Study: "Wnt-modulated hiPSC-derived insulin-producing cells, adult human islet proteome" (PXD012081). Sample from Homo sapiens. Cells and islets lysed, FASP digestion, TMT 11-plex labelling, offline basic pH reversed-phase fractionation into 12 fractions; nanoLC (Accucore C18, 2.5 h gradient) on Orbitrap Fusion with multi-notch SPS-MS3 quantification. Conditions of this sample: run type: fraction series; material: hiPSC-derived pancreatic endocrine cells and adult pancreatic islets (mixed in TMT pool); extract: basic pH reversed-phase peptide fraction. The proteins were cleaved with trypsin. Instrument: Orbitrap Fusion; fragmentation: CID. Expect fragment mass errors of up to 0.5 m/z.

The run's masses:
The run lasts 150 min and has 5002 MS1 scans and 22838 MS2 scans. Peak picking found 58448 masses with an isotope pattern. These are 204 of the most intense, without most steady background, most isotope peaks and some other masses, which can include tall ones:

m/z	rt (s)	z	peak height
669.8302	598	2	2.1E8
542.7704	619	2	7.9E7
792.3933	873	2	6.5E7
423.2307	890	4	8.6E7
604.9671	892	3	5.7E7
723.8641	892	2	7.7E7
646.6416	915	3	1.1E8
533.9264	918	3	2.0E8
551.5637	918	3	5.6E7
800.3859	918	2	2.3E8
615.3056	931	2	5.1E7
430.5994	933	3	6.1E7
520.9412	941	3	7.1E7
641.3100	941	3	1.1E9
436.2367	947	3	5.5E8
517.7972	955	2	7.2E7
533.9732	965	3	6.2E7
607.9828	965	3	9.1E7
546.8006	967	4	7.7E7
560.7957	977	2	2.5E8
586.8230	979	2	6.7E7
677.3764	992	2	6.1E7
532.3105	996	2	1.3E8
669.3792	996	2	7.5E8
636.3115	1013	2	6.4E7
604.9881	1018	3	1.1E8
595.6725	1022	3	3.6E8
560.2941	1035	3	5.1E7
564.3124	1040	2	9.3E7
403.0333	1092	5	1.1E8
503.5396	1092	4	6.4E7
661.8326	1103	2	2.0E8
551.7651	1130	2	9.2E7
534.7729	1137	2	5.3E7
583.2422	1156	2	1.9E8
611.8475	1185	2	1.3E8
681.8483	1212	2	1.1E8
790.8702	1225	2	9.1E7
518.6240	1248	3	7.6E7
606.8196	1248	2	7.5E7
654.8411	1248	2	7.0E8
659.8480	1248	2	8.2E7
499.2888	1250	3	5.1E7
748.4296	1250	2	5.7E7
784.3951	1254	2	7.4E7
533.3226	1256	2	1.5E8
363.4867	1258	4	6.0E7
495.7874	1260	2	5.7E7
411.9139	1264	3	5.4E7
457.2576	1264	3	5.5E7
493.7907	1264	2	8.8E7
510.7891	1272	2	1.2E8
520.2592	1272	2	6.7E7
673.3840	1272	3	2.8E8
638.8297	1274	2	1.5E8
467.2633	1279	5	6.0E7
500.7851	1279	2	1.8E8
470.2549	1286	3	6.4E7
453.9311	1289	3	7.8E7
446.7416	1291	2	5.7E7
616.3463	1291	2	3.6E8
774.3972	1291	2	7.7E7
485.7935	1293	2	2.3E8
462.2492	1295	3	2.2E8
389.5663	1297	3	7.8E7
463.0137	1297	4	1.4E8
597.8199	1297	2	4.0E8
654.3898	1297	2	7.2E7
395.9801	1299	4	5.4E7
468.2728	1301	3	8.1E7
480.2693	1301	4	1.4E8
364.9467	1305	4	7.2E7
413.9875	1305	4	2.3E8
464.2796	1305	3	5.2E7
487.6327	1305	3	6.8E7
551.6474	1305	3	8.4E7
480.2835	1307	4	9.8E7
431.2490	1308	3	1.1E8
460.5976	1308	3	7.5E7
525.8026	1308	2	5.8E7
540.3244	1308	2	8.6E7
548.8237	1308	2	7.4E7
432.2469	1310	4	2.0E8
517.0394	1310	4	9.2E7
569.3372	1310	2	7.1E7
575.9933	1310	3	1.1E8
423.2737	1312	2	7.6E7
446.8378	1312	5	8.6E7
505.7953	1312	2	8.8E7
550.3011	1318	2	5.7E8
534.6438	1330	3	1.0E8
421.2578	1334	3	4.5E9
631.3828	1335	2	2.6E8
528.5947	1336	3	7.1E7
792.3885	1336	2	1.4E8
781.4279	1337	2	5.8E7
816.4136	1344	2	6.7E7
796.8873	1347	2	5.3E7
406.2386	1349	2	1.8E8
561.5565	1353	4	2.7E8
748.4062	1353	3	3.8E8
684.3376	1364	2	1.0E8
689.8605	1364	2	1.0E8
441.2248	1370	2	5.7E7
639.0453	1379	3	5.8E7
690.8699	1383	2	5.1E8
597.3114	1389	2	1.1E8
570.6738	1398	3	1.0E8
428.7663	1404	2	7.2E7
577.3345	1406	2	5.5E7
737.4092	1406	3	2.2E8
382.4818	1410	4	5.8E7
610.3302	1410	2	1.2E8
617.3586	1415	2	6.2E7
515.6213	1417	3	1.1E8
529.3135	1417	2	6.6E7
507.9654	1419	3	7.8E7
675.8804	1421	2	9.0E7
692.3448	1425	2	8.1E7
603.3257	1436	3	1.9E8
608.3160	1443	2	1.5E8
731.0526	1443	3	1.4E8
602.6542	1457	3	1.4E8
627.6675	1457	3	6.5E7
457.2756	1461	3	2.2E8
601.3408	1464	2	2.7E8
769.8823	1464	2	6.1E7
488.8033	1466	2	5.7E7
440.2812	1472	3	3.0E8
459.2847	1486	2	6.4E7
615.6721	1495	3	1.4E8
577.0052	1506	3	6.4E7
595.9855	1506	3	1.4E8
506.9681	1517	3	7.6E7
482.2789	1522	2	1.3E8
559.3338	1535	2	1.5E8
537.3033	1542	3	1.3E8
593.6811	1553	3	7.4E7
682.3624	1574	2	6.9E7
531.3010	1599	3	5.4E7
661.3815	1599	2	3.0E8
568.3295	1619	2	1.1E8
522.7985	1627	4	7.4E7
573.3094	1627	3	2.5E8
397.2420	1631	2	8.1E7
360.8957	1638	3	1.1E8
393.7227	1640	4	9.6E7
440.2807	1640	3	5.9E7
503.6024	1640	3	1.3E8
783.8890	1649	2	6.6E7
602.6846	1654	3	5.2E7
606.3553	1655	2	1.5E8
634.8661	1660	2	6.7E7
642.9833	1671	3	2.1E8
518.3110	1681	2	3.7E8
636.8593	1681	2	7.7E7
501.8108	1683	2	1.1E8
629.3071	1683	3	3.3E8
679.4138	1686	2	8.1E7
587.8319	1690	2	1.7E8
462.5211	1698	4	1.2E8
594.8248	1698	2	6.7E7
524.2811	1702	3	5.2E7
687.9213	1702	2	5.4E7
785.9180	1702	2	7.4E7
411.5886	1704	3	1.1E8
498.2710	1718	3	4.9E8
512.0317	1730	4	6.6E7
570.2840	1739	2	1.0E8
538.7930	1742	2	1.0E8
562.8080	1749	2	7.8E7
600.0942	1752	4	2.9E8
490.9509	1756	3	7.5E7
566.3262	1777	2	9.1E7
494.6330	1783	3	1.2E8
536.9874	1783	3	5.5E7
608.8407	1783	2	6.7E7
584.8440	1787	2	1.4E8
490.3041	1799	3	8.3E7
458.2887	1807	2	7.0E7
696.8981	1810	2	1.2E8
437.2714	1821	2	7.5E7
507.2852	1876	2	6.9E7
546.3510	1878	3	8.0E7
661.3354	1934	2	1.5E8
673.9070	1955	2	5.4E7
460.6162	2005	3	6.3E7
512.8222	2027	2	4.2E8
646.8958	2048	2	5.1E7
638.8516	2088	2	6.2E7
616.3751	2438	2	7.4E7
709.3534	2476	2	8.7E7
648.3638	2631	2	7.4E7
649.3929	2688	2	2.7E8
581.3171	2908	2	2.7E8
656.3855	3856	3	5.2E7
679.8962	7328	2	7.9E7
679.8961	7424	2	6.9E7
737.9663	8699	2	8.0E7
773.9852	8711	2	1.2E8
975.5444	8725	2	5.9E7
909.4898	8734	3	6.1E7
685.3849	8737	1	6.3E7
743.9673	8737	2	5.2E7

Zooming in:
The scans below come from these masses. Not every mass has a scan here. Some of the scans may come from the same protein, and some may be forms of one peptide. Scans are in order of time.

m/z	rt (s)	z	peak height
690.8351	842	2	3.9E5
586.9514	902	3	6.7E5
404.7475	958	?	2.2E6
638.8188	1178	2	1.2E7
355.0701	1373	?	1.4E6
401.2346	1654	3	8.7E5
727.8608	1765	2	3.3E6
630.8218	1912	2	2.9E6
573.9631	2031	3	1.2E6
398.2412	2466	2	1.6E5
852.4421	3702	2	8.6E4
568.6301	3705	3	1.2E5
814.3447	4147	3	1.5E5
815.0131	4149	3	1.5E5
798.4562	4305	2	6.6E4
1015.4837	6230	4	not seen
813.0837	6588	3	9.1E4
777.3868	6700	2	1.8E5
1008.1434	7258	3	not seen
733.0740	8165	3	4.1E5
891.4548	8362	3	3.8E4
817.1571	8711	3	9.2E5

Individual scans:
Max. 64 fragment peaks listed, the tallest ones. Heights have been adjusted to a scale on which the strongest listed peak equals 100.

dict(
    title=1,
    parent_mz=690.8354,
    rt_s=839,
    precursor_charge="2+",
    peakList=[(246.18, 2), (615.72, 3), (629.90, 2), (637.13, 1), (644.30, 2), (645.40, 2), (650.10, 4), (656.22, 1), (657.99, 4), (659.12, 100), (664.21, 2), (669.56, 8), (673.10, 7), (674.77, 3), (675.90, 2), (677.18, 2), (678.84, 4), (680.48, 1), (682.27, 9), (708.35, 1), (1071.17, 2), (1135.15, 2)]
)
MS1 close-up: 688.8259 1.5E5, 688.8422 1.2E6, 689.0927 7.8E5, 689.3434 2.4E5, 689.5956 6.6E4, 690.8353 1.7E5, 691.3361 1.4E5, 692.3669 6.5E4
Marked peaks:
673.10: b4
656.22: b4-17
645.40: a4
Peptide: (+229.16)-LNSEGM(+15.99)EEAR [weak]
From: Bisphosphoglycerate mutase (BPGM, P07738), if the peptide is right

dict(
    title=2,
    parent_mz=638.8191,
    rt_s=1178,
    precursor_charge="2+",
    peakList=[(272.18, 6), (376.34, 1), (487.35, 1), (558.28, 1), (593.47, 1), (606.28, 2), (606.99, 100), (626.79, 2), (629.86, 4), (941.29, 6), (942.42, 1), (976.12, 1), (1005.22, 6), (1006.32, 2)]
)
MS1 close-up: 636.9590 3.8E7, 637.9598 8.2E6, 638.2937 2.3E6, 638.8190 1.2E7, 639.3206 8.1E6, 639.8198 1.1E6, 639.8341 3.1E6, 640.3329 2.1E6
Marked peaks:
272.18: y2
487.35: b2
558.28: b3
1005.22: b8
629.86: precursor-18^2+
1006.32: b8 iso1
Peptide: (+229.16)-AWAGGM(+15.99)GEPR [strong]
From: Probable N-acetyltransferase 14 (NAT14, Q8WUY8)

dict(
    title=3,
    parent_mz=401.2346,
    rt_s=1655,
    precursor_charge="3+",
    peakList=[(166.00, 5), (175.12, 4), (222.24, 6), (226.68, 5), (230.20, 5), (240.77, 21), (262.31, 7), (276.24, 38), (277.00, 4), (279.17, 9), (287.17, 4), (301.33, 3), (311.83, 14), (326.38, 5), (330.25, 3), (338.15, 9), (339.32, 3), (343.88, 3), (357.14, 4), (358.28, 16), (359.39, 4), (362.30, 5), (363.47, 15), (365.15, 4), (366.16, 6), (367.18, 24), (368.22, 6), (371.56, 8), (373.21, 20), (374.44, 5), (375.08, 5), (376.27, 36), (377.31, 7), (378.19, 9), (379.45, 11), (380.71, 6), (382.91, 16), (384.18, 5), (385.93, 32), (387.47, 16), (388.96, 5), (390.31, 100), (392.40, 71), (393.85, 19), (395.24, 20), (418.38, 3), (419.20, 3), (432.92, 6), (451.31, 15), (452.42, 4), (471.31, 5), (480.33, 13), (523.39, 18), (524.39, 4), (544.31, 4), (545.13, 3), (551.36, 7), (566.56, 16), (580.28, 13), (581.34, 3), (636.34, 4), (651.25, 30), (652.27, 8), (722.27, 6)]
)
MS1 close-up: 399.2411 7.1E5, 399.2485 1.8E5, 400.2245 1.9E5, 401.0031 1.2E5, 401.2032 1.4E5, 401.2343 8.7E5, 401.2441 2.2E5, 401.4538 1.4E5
Marked peaks:
175.12: y1
338.15: y2
451.31: y3
580.28: y4
651.25: y5
722.27: y6
418.38: y7^2+
367.18: b1
480.33: b2
240.77: b2^2+
551.36: b3
276.24: b3^2+
311.83: b4^2+
376.27: b5^2+
523.39: a3
395.24: precursor-18^3+
368.22: b1 iso1
452.42: y3 iso1
581.34: y4 iso1
652.27: y5 iso1
Peptide: (+229.16)-HLAAELYR [very strong]
From: Exportin-1 (XPO1, O14980)

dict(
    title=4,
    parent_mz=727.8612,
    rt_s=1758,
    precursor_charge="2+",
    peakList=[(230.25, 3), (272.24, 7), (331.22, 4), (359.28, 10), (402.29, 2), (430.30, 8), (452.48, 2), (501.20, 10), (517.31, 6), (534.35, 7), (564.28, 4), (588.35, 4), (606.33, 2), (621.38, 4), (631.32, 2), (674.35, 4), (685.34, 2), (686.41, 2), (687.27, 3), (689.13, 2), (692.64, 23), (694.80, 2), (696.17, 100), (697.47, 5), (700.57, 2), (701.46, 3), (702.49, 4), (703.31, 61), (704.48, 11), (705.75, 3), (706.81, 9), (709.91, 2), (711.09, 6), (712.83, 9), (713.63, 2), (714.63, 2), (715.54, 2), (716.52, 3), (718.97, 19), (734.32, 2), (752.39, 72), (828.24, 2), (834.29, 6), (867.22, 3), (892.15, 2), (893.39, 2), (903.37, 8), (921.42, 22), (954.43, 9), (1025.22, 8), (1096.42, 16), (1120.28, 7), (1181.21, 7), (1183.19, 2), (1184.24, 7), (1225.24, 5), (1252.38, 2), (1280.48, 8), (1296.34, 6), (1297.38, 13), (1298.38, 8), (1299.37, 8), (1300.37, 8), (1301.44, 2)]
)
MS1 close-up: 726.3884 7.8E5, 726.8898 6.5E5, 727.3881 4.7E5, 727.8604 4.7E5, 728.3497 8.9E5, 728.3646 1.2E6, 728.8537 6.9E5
Marked peaks:
534.35: y4
621.38: y5
752.39: y6
954.43: y8
1025.22: y9
1096.42: y10
359.28: b1
430.30: b2
501.20: b3
588.35: b4
703.31: b5
834.29: b6
921.42: b7
1280.48: b10
517.31: y4-17
734.32: y6-18
685.34: b5-18
903.37: b7-18
331.22: a1
402.29: a2
718.97: precursor-18^2+
704.48: b5 iso1
Peptide: (+229.16)-EAASDMSPYVR [very strong]
From: AP-3 complex subunit beta-2 (AP3B2, Q13367)

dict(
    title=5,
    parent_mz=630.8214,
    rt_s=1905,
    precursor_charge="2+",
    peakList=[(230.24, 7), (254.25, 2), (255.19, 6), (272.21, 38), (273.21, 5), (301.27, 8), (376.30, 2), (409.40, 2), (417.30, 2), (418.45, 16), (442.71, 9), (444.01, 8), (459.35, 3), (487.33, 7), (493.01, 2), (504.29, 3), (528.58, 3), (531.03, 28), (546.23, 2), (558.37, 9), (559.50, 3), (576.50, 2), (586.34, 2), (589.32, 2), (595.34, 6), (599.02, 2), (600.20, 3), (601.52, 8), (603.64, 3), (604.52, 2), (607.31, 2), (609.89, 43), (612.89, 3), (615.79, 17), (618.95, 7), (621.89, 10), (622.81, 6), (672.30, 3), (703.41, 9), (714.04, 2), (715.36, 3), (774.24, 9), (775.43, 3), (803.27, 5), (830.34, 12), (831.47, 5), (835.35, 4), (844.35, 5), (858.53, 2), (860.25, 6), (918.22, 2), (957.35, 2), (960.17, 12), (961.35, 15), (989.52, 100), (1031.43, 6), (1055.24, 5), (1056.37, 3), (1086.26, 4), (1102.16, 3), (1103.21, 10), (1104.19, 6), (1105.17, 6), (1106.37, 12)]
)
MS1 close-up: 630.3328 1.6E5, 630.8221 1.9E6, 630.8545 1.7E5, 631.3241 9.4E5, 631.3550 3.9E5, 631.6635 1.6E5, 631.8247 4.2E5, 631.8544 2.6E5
Compared with scan 2, the neutral mass is about 16.00 Da lighter. Shared peaks include scan 2's b2, b3 and y2. Shifted by that mass: scan 2's b8 to 989.52.
Marked peaks:
272.21: y2
589.32: y5
703.41: y7
774.24: y8
301.27: b1
487.33: b2
558.37: b3
672.30: b5
989.52: b8
254.25: y2-18
255.19: y2-17
459.35: a2
621.89: precursor-18^2+
559.50: b3 iso1
Peptide: (+229.16)-AWAGGMGEPR [very strong]
From: Probable N-acetyltransferase 14 (NAT14, Q8WUY8)

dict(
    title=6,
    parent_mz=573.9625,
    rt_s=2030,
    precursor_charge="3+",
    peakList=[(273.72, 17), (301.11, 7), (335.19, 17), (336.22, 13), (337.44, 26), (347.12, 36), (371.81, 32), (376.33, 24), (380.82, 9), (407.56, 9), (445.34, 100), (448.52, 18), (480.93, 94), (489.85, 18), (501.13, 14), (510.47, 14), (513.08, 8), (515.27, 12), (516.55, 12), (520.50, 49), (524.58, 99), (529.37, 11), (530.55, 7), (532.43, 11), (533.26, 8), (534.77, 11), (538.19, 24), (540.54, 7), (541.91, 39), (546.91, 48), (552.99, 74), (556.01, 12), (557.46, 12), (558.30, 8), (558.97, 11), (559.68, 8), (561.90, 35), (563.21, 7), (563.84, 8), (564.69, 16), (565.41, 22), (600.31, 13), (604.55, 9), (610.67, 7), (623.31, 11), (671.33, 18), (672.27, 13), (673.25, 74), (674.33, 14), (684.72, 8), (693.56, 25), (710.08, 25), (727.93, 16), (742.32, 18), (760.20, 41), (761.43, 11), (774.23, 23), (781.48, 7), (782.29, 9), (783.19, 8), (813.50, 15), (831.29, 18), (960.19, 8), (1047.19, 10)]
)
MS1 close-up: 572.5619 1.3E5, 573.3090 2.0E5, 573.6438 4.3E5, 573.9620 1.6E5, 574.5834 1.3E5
Marked peaks:
335.19: y2
673.25: y5
760.20: y6
380.82: y6^2+
831.29: y7
489.85: y8^2+
610.67: y11^2+
501.13: b3
600.31: b4
671.33: b5
742.32: b6
371.81: b6^2+
445.34: b7^2+
480.93: b8^2+
524.58: b9^2+
515.27: b9-18^2+
563.84: b10-18^2+
674.33: y5 iso1
Peptide: (+229.16)-SPSVAAM(+15.99)ASPQLC(+57.02)R [very strong]
From: Isoform 2 of 3-mercaptopyruvate sulfurtransferase (MPST, P25325-2)

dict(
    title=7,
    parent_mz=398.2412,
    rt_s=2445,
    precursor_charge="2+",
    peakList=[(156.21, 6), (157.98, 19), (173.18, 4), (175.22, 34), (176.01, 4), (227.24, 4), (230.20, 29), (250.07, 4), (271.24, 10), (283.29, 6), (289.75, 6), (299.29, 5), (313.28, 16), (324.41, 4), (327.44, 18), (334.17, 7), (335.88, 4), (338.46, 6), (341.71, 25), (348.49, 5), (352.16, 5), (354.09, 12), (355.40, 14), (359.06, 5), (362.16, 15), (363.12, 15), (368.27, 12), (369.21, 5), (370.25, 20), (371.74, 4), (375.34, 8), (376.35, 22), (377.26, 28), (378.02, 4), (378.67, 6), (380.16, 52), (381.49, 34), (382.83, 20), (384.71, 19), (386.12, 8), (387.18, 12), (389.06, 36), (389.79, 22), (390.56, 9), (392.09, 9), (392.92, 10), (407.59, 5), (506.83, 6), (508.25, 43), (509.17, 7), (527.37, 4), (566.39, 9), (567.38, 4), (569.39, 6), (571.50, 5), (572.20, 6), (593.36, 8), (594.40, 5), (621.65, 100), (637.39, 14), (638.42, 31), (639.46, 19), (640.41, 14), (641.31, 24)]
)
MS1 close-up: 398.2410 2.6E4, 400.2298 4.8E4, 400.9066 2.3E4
Marked peaks: none
Peptide: unassigned

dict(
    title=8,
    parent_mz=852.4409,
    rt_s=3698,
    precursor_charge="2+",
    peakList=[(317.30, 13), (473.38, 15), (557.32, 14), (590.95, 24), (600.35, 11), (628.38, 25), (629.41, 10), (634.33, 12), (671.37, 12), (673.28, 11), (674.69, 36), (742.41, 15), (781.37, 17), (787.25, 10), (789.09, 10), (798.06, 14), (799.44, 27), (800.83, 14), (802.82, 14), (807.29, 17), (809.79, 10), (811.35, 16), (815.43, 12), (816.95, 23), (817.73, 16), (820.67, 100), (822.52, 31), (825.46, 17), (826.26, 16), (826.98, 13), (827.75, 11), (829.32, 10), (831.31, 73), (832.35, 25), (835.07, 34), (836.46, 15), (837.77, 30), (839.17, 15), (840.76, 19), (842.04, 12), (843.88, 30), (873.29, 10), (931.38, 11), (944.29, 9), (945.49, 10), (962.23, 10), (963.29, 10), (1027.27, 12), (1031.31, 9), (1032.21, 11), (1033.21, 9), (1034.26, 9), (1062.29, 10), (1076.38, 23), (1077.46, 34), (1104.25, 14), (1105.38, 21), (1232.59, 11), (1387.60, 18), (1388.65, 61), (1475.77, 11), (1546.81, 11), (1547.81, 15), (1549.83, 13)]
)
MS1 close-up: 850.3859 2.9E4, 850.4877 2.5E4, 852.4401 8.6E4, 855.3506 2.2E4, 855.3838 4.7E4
Compared with scan 6, the neutral mass is about 16.00 Da lighter. Shared peaks include scan 6's b4, b5, b6, y5 and y7.
Marked peaks:
673.28: y5
831.31: y7
962.23: y8
1387.60: y13
317.30: b1
600.35: b4
671.37: b5
742.41: b6
873.29: b7
945.49: y8-17
473.38: a3
832.35: y7 iso1
Peptide: (+229.16)-SPSVAAMASPQLC(+57.02)R [very strong]
From: Isoform 2 of 3-mercaptopyruvate sulfurtransferase (MPST, P25325-2)

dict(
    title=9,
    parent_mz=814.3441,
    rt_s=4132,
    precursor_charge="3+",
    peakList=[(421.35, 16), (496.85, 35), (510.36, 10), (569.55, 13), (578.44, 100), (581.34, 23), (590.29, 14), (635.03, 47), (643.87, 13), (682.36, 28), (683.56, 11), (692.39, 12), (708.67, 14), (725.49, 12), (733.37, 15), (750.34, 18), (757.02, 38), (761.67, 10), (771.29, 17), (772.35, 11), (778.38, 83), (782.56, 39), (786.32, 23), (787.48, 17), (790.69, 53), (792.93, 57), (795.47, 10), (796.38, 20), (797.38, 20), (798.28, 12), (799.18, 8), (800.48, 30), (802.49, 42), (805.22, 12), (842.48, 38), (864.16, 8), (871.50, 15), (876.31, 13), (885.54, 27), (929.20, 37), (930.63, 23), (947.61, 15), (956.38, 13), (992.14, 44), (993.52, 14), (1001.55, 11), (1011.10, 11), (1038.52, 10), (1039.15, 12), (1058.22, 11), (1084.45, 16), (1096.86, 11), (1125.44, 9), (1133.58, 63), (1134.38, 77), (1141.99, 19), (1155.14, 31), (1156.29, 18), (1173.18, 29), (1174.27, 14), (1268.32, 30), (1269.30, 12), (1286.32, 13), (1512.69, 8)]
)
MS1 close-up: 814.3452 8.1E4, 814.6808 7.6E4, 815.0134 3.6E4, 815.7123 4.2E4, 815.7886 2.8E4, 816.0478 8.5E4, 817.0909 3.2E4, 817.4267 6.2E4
Marked peaks:
581.34: y4
682.36: y5
929.20: y7
1058.22: y8
1173.18: y9
1286.32: y10
643.87: y10^2+
725.49: y11^2+
864.16: b5
992.14: b6
1155.14: b7
1268.32: b8
635.03: b8^2+
692.39: b9^2+
757.02: b10^2+
800.48: b11^2+
930.63: b13^2+
1011.10: b14^2+
1084.45: b15^2+
1134.38: b16^2+
1156.29: b7 iso1
1174.27: y9 iso1
1269.30: b8 iso1
Peptide: (+229.16)-C(+57.02)AEC(+57.02)NQYLDESC(+57.02)TC(+57.02)FVR [very strong]
From: Insulin gene enhancer protein ISL-1 (ISL1, P61371)

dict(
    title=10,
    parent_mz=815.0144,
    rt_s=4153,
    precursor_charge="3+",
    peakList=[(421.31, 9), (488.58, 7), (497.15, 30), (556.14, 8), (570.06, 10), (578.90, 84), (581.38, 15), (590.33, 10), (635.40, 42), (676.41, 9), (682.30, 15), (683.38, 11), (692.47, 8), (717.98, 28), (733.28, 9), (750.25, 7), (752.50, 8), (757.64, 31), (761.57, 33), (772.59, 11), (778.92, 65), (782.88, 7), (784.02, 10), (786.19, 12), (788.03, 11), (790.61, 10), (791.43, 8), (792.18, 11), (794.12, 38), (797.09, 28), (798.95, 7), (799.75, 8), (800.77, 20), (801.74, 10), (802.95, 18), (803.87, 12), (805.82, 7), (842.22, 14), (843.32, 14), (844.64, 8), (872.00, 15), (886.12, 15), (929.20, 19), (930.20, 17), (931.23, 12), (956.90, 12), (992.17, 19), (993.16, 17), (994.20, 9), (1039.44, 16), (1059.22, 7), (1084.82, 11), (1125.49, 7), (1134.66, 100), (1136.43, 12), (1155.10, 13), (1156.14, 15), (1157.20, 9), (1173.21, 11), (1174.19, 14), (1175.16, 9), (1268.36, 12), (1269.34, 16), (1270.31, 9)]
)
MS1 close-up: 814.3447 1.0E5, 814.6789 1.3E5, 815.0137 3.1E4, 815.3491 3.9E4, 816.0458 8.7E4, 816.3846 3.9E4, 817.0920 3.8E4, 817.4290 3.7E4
Marked peaks:
682.30: y5
842.22: y6
929.20: y7
1173.21: y9
750.25: b4
497.15: b6^2+
1269.34: b8
635.40: b8^2+
692.47: b9^2+
757.64: b10^2+
800.77: b11^2+
1084.82: b15^2+
1134.66: b16^2+
1125.49: b16-18^2+
1270.31: b8 iso1
Peptide: (+229.16)-C(+57.02)AEC(+57.02)N(+0.98)QYLDESC(+57.02)TC(+57.02)FVR isolated at M+1 [weak]; else (+229.16)-C(+57.02)AEC(+57.02)NQ(+0.98)YLDESC(+57.02)TC(+57.02)FVR isolated at M+1 [very weak]; else (+229.16)-C(+57.02)AEC(+57.02)NQYLDESC(+57.02)TC(+57.02)FVR isolated at M+2 [very weak]
Either deamidation, or the instrument picked a heavier isotope.
From: Insulin gene enhancer protein ISL-1 (ISL1, P61371)

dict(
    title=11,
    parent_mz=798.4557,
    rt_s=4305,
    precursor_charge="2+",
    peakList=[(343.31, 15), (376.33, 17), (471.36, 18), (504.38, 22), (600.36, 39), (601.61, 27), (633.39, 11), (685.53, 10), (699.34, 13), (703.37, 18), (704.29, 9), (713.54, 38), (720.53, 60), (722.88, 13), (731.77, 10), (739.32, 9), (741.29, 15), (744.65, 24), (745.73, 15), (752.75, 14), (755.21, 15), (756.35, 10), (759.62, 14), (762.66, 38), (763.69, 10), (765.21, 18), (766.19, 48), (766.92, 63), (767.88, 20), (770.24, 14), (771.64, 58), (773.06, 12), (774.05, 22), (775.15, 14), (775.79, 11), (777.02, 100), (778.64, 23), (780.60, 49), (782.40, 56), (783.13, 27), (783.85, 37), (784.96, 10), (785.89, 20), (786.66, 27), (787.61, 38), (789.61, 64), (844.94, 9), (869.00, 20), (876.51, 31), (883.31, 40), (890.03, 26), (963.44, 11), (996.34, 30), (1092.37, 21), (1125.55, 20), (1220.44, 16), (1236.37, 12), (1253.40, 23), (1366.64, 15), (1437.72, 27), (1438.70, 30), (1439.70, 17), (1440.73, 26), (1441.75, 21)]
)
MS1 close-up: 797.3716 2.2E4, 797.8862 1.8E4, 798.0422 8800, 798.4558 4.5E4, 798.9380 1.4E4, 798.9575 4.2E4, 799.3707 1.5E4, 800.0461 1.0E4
Marked peaks:
376.33: y1
504.38: y2
633.39: y3
720.53: y4
883.31: y5
996.34: y6
1125.55: y7
343.31: b1
471.36: b2
600.36: b3
713.54: b4
876.51: b5
963.44: b6
1220.44: b8
703.37: y4-17
789.61: precursor-18^2+
704.29: y4-17 iso1
Peptide: (+229.16)-LQELYSEQK(+229.16) [very strong]
From: Pleckstrin homology-like domain family B member 2 (PHLDB2, Q86SQ0)

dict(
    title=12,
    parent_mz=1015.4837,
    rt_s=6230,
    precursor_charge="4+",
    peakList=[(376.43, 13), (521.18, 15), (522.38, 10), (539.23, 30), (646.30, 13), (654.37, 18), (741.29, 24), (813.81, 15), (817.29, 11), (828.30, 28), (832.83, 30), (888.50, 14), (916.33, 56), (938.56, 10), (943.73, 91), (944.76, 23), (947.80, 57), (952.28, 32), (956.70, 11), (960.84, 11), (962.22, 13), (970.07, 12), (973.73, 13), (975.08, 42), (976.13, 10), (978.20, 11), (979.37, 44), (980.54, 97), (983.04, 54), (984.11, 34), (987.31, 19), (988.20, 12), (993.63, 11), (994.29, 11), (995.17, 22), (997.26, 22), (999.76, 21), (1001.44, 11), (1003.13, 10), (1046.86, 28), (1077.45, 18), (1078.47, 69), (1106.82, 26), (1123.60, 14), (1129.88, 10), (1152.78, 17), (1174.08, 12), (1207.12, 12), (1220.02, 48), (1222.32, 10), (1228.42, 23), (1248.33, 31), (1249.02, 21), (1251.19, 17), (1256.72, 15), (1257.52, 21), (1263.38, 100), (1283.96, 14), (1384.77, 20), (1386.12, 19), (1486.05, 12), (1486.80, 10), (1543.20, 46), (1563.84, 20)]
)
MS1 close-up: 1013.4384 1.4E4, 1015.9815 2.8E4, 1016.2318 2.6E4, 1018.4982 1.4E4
Marked peaks:
376.43: y1
539.23: y2
654.37: y3
741.29: y4
828.30: y5
975.08: y6
1078.47: y18^2+
1220.02: y21^2+
813.81: y21^3+
1248.33: y22^2+
832.83: y22^3+
1283.96: y23^2+
1384.77: y26^2+
1263.38: y33^3+
646.30: b10^2+
952.28: b18^2+
1001.44: b19^2+
1386.12: b26^2+
1486.05: b29^2+
1543.20: b30^2+
521.18: y2-18
916.33: b9-18
976.13: y6 iso1
Peptide: (+42.01)-SAAPAYSEDK(+229.16)GGSAGPGEPEYGHDPASGGIFSSDYK(+229.16) [very strong]
From: AP-3 complex subunit beta-2 (AP3B2, Q13367)

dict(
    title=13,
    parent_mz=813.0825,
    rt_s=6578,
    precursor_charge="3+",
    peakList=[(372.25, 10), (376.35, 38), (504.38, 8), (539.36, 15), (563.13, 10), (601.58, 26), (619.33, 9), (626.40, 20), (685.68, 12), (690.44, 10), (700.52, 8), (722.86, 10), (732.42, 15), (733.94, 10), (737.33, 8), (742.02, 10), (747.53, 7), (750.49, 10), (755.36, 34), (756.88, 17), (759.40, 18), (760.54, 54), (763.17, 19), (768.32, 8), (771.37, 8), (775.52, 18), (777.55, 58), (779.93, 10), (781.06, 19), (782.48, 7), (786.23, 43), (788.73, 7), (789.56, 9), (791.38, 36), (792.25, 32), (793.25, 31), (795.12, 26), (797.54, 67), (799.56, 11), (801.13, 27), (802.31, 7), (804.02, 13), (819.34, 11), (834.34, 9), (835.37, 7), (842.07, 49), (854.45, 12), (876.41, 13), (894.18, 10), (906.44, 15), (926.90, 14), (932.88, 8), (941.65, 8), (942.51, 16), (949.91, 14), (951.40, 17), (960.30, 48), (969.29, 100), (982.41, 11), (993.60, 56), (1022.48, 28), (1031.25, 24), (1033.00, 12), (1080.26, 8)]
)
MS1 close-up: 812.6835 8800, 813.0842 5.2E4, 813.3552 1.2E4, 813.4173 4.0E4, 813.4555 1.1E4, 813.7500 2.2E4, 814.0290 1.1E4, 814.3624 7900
Marked peaks:
376.35: y1
539.36: y2
626.40: y3
755.36: y4
854.45: y5
982.41: y6
722.86: y10^2+
993.60: b7
842.07: b13^2+
906.44: b14^2+
949.91: b15^2+
775.52: b5-18
876.41: b6-18
Peptide: (+229.16)-TDSFLTVSSC(+57.02)QQVESYK(+229.16) [very strong]
From: Protein PTHB1 (BBS9, Q3SYG4)

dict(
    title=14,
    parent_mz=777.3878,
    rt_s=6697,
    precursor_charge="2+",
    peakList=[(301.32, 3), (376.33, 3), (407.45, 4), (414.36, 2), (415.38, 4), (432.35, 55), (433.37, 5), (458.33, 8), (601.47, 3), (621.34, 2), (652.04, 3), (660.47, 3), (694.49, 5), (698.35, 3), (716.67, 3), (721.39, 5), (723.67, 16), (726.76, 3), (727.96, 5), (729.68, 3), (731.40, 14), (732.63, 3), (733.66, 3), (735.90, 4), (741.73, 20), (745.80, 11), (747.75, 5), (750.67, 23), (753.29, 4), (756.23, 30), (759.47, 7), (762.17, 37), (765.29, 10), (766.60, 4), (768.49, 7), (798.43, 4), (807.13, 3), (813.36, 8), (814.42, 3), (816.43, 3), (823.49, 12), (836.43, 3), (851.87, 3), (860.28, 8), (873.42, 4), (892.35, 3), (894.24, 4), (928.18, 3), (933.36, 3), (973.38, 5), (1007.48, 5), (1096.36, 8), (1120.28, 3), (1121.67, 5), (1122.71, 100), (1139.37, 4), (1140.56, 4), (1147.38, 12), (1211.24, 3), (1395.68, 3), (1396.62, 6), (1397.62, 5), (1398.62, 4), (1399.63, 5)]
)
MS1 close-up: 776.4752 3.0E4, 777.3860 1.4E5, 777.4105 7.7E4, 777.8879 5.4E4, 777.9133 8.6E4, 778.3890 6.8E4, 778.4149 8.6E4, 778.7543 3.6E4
Marked peaks:
432.35: y3
660.47: y5
933.36: y7
1096.36: y8
458.33: b2
621.34: b3
1007.48: b6
1122.71: b7
753.29: a4
768.49: precursor-18^2+
433.37: y3 iso1
Peptide: (+229.16)-IDYC(+57.02)ILDPC(+57.02)R [very strong]
From: Delta and Notch-like epidermal growth factor-related receptor (DNER, Q8NFT8)

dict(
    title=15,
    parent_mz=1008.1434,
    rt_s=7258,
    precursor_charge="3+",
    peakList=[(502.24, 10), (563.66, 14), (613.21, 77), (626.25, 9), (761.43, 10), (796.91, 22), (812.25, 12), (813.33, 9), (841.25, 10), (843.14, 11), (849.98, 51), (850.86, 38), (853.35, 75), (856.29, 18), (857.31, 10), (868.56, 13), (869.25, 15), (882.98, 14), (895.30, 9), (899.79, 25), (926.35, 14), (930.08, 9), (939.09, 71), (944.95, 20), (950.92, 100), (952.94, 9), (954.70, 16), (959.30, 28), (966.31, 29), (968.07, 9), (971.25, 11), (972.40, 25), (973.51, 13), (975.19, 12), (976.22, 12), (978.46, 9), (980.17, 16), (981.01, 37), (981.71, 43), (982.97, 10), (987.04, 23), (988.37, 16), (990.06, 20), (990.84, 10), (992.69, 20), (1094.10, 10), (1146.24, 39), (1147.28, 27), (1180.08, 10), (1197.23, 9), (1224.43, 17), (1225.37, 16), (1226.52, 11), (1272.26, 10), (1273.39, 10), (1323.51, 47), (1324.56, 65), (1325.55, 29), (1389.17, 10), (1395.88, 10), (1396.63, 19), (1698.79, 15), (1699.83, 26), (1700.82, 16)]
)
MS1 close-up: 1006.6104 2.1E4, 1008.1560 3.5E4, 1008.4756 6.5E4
Marked peaks:
502.24: y5
856.29: y9
971.25: y10
1698.79: y17
849.98: y17^2+
899.79: y18^2+
626.25: b4
1324.56: b10
1396.63: b25^2+
613.21: y6-18 or b9^2+
857.31: y9 iso1
1325.55: b10 iso1
Peptide: (+229.16)-GEPLWAQN(+0.98)VVPEAEGEDDPAGEAQAGR [weak]; else (+229.16)-GEPLWAQ(+0.98)NVVPEAEGEDDPAGEAQAGR [very weak]
The site of the modification is ambiguous.
From: RCC1 domain-containing protein 1 (RCCD1, A6NED2), if the peptide is right

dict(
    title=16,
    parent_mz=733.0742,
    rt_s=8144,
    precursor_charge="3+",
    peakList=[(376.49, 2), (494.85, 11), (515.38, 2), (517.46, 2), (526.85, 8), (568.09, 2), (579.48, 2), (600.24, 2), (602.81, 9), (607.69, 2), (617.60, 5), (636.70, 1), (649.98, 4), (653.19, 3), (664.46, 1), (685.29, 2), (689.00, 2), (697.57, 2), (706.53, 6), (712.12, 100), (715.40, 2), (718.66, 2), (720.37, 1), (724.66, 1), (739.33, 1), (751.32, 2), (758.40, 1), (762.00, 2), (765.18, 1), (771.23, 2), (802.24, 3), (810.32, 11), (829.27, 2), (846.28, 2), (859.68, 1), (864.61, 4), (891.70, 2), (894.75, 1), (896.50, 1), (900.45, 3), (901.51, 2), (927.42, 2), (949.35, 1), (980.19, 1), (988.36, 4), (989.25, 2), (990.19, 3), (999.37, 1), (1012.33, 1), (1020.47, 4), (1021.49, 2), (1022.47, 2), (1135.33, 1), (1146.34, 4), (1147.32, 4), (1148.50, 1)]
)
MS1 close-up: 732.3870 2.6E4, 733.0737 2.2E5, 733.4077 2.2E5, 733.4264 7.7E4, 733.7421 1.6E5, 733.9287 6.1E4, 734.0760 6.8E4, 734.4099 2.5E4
Marked peaks:
900.45: y9
810.32: y13^2+
762.00: b10-18^2+
901.51: y9 iso1
Peptide: (+229.16)-SM(+15.99)DK(+229.16)DFVAATIQAIGR [very strong]
From: AP-3 complex subunit beta-2 (AP3B2, Q13367)

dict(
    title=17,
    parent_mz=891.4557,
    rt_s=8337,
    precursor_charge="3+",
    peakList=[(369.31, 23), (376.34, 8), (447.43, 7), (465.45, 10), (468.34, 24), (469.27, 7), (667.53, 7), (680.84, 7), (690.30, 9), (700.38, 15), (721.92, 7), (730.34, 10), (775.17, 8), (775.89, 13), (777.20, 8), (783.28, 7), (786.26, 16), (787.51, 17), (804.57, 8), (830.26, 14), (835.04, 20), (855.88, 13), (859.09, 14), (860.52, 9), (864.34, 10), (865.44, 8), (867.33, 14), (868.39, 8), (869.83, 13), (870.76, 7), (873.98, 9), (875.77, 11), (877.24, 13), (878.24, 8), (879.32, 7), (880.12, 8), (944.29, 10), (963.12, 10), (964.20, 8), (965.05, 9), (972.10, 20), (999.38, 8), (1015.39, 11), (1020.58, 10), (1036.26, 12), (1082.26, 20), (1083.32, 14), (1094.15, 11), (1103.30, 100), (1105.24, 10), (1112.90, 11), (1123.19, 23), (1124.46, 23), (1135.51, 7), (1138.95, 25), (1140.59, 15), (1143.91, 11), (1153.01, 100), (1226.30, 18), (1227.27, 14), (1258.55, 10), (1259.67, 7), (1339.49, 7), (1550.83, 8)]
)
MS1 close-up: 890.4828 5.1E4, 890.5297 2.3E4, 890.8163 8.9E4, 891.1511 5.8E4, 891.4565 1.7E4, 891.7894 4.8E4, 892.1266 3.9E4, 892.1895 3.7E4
Marked peaks:
730.34: y6
867.33: y7
1082.26: y9
1226.30: y11
1339.49: y12
775.17: y14^2+
690.30: b4
777.20: b5
1036.26: b8
1123.19: b9
667.53: b11^2+
972.10: b17^2+
1103.30: b19^2+
1153.01: b20^2+
830.26: b15-18^2+
868.39: y7 iso1
1083.32: y9 iso1
1227.27: y11 iso1
Peptide: (+229.16)-ESPFSTSASPLLSGSQHFDVPPR [very strong]
From: Exportin-1 (XPO1, O14980)

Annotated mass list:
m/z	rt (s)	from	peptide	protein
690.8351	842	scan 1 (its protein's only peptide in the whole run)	(+229.16)-LNSEGM(+15.99)EEAR (uncertain)	BPGM, if the peptide is right (rests on one peptide)
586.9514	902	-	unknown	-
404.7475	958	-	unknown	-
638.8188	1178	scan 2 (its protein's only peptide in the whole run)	(+229.16)-AWAGGM(+15.99)GEPR	NAT14 (rests on one peptide)
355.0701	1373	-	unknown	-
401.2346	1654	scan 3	(+229.16)-HLAAELYR	XPO1
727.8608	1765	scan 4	(+229.16)-EAASDMSPYVR	AP3B2
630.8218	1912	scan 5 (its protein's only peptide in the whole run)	(+229.16)-AWAGGMGEPR	NAT14 (rests on one peptide)
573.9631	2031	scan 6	(+229.16)-SPSVAAM(+15.99)ASPQLC(+57.02)R	MPST
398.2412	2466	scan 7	unknown	-
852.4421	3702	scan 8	(+229.16)-SPSVAAMASPQLC(+57.02)R	MPST
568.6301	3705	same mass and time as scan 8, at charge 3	(+229.16)-SPSVAAMASPQLC(+57.02)R	MPST
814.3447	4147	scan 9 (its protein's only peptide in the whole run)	(+229.16)-C(+57.02)AEC(+57.02)NQYLDESC(+57.02)TC(+57.02)FVR	ISL1 (rests on one peptide)
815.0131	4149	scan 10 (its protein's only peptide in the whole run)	(+229.16)-C(+57.02)AEC(+57.02)N(+0.98)QYLDESC(+57.02)TC(+57.02)FVR isolated at M+1 (uncertain)	ISL1 (rests on one peptide)
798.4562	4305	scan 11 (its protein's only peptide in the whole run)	(+229.16)-LQELYSEQK(+229.16)	PHLDB2 (rests on one peptide)
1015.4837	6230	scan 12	(+42.01)-SAAPAYSEDK(+229.16)GGSAGPGEPEYGHDPASGGIFSSDYK(+229.16)	AP3B2
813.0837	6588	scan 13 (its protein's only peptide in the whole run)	(+229.16)-TDSFLTVSSC(+57.02)QQVESYK(+229.16)	BBS9 (rests on one peptide)
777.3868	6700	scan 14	(+229.16)-IDYC(+57.02)ILDPC(+57.02)R	DNER
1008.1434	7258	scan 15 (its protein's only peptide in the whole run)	(+229.16)-GEPLWAQN(+0.98)VVPEAEGEDDPAGEAQAGR (uncertain)	RCCD1, if the peptide is right (rests on one peptide)
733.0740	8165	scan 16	(+229.16)-SM(+15.99)DK(+229.16)DFVAATIQAIGR	AP3B2
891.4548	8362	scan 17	(+229.16)-ESPFSTSASPLLSGSQHFDVPPR	XPO1
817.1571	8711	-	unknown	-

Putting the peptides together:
- Scans 3 and 17: 2 peptides of Exportin-1 (XPO1, O14980). These scans cover residues 375-405 of its 1071 residues.
- Scans 4, 12 and 16: 3 peptides of AP-3 complex subunit beta-2 (AP3B2, Q13367). These scans cover residues 2-37, 152-162 and 420-435 of its 1082 residues.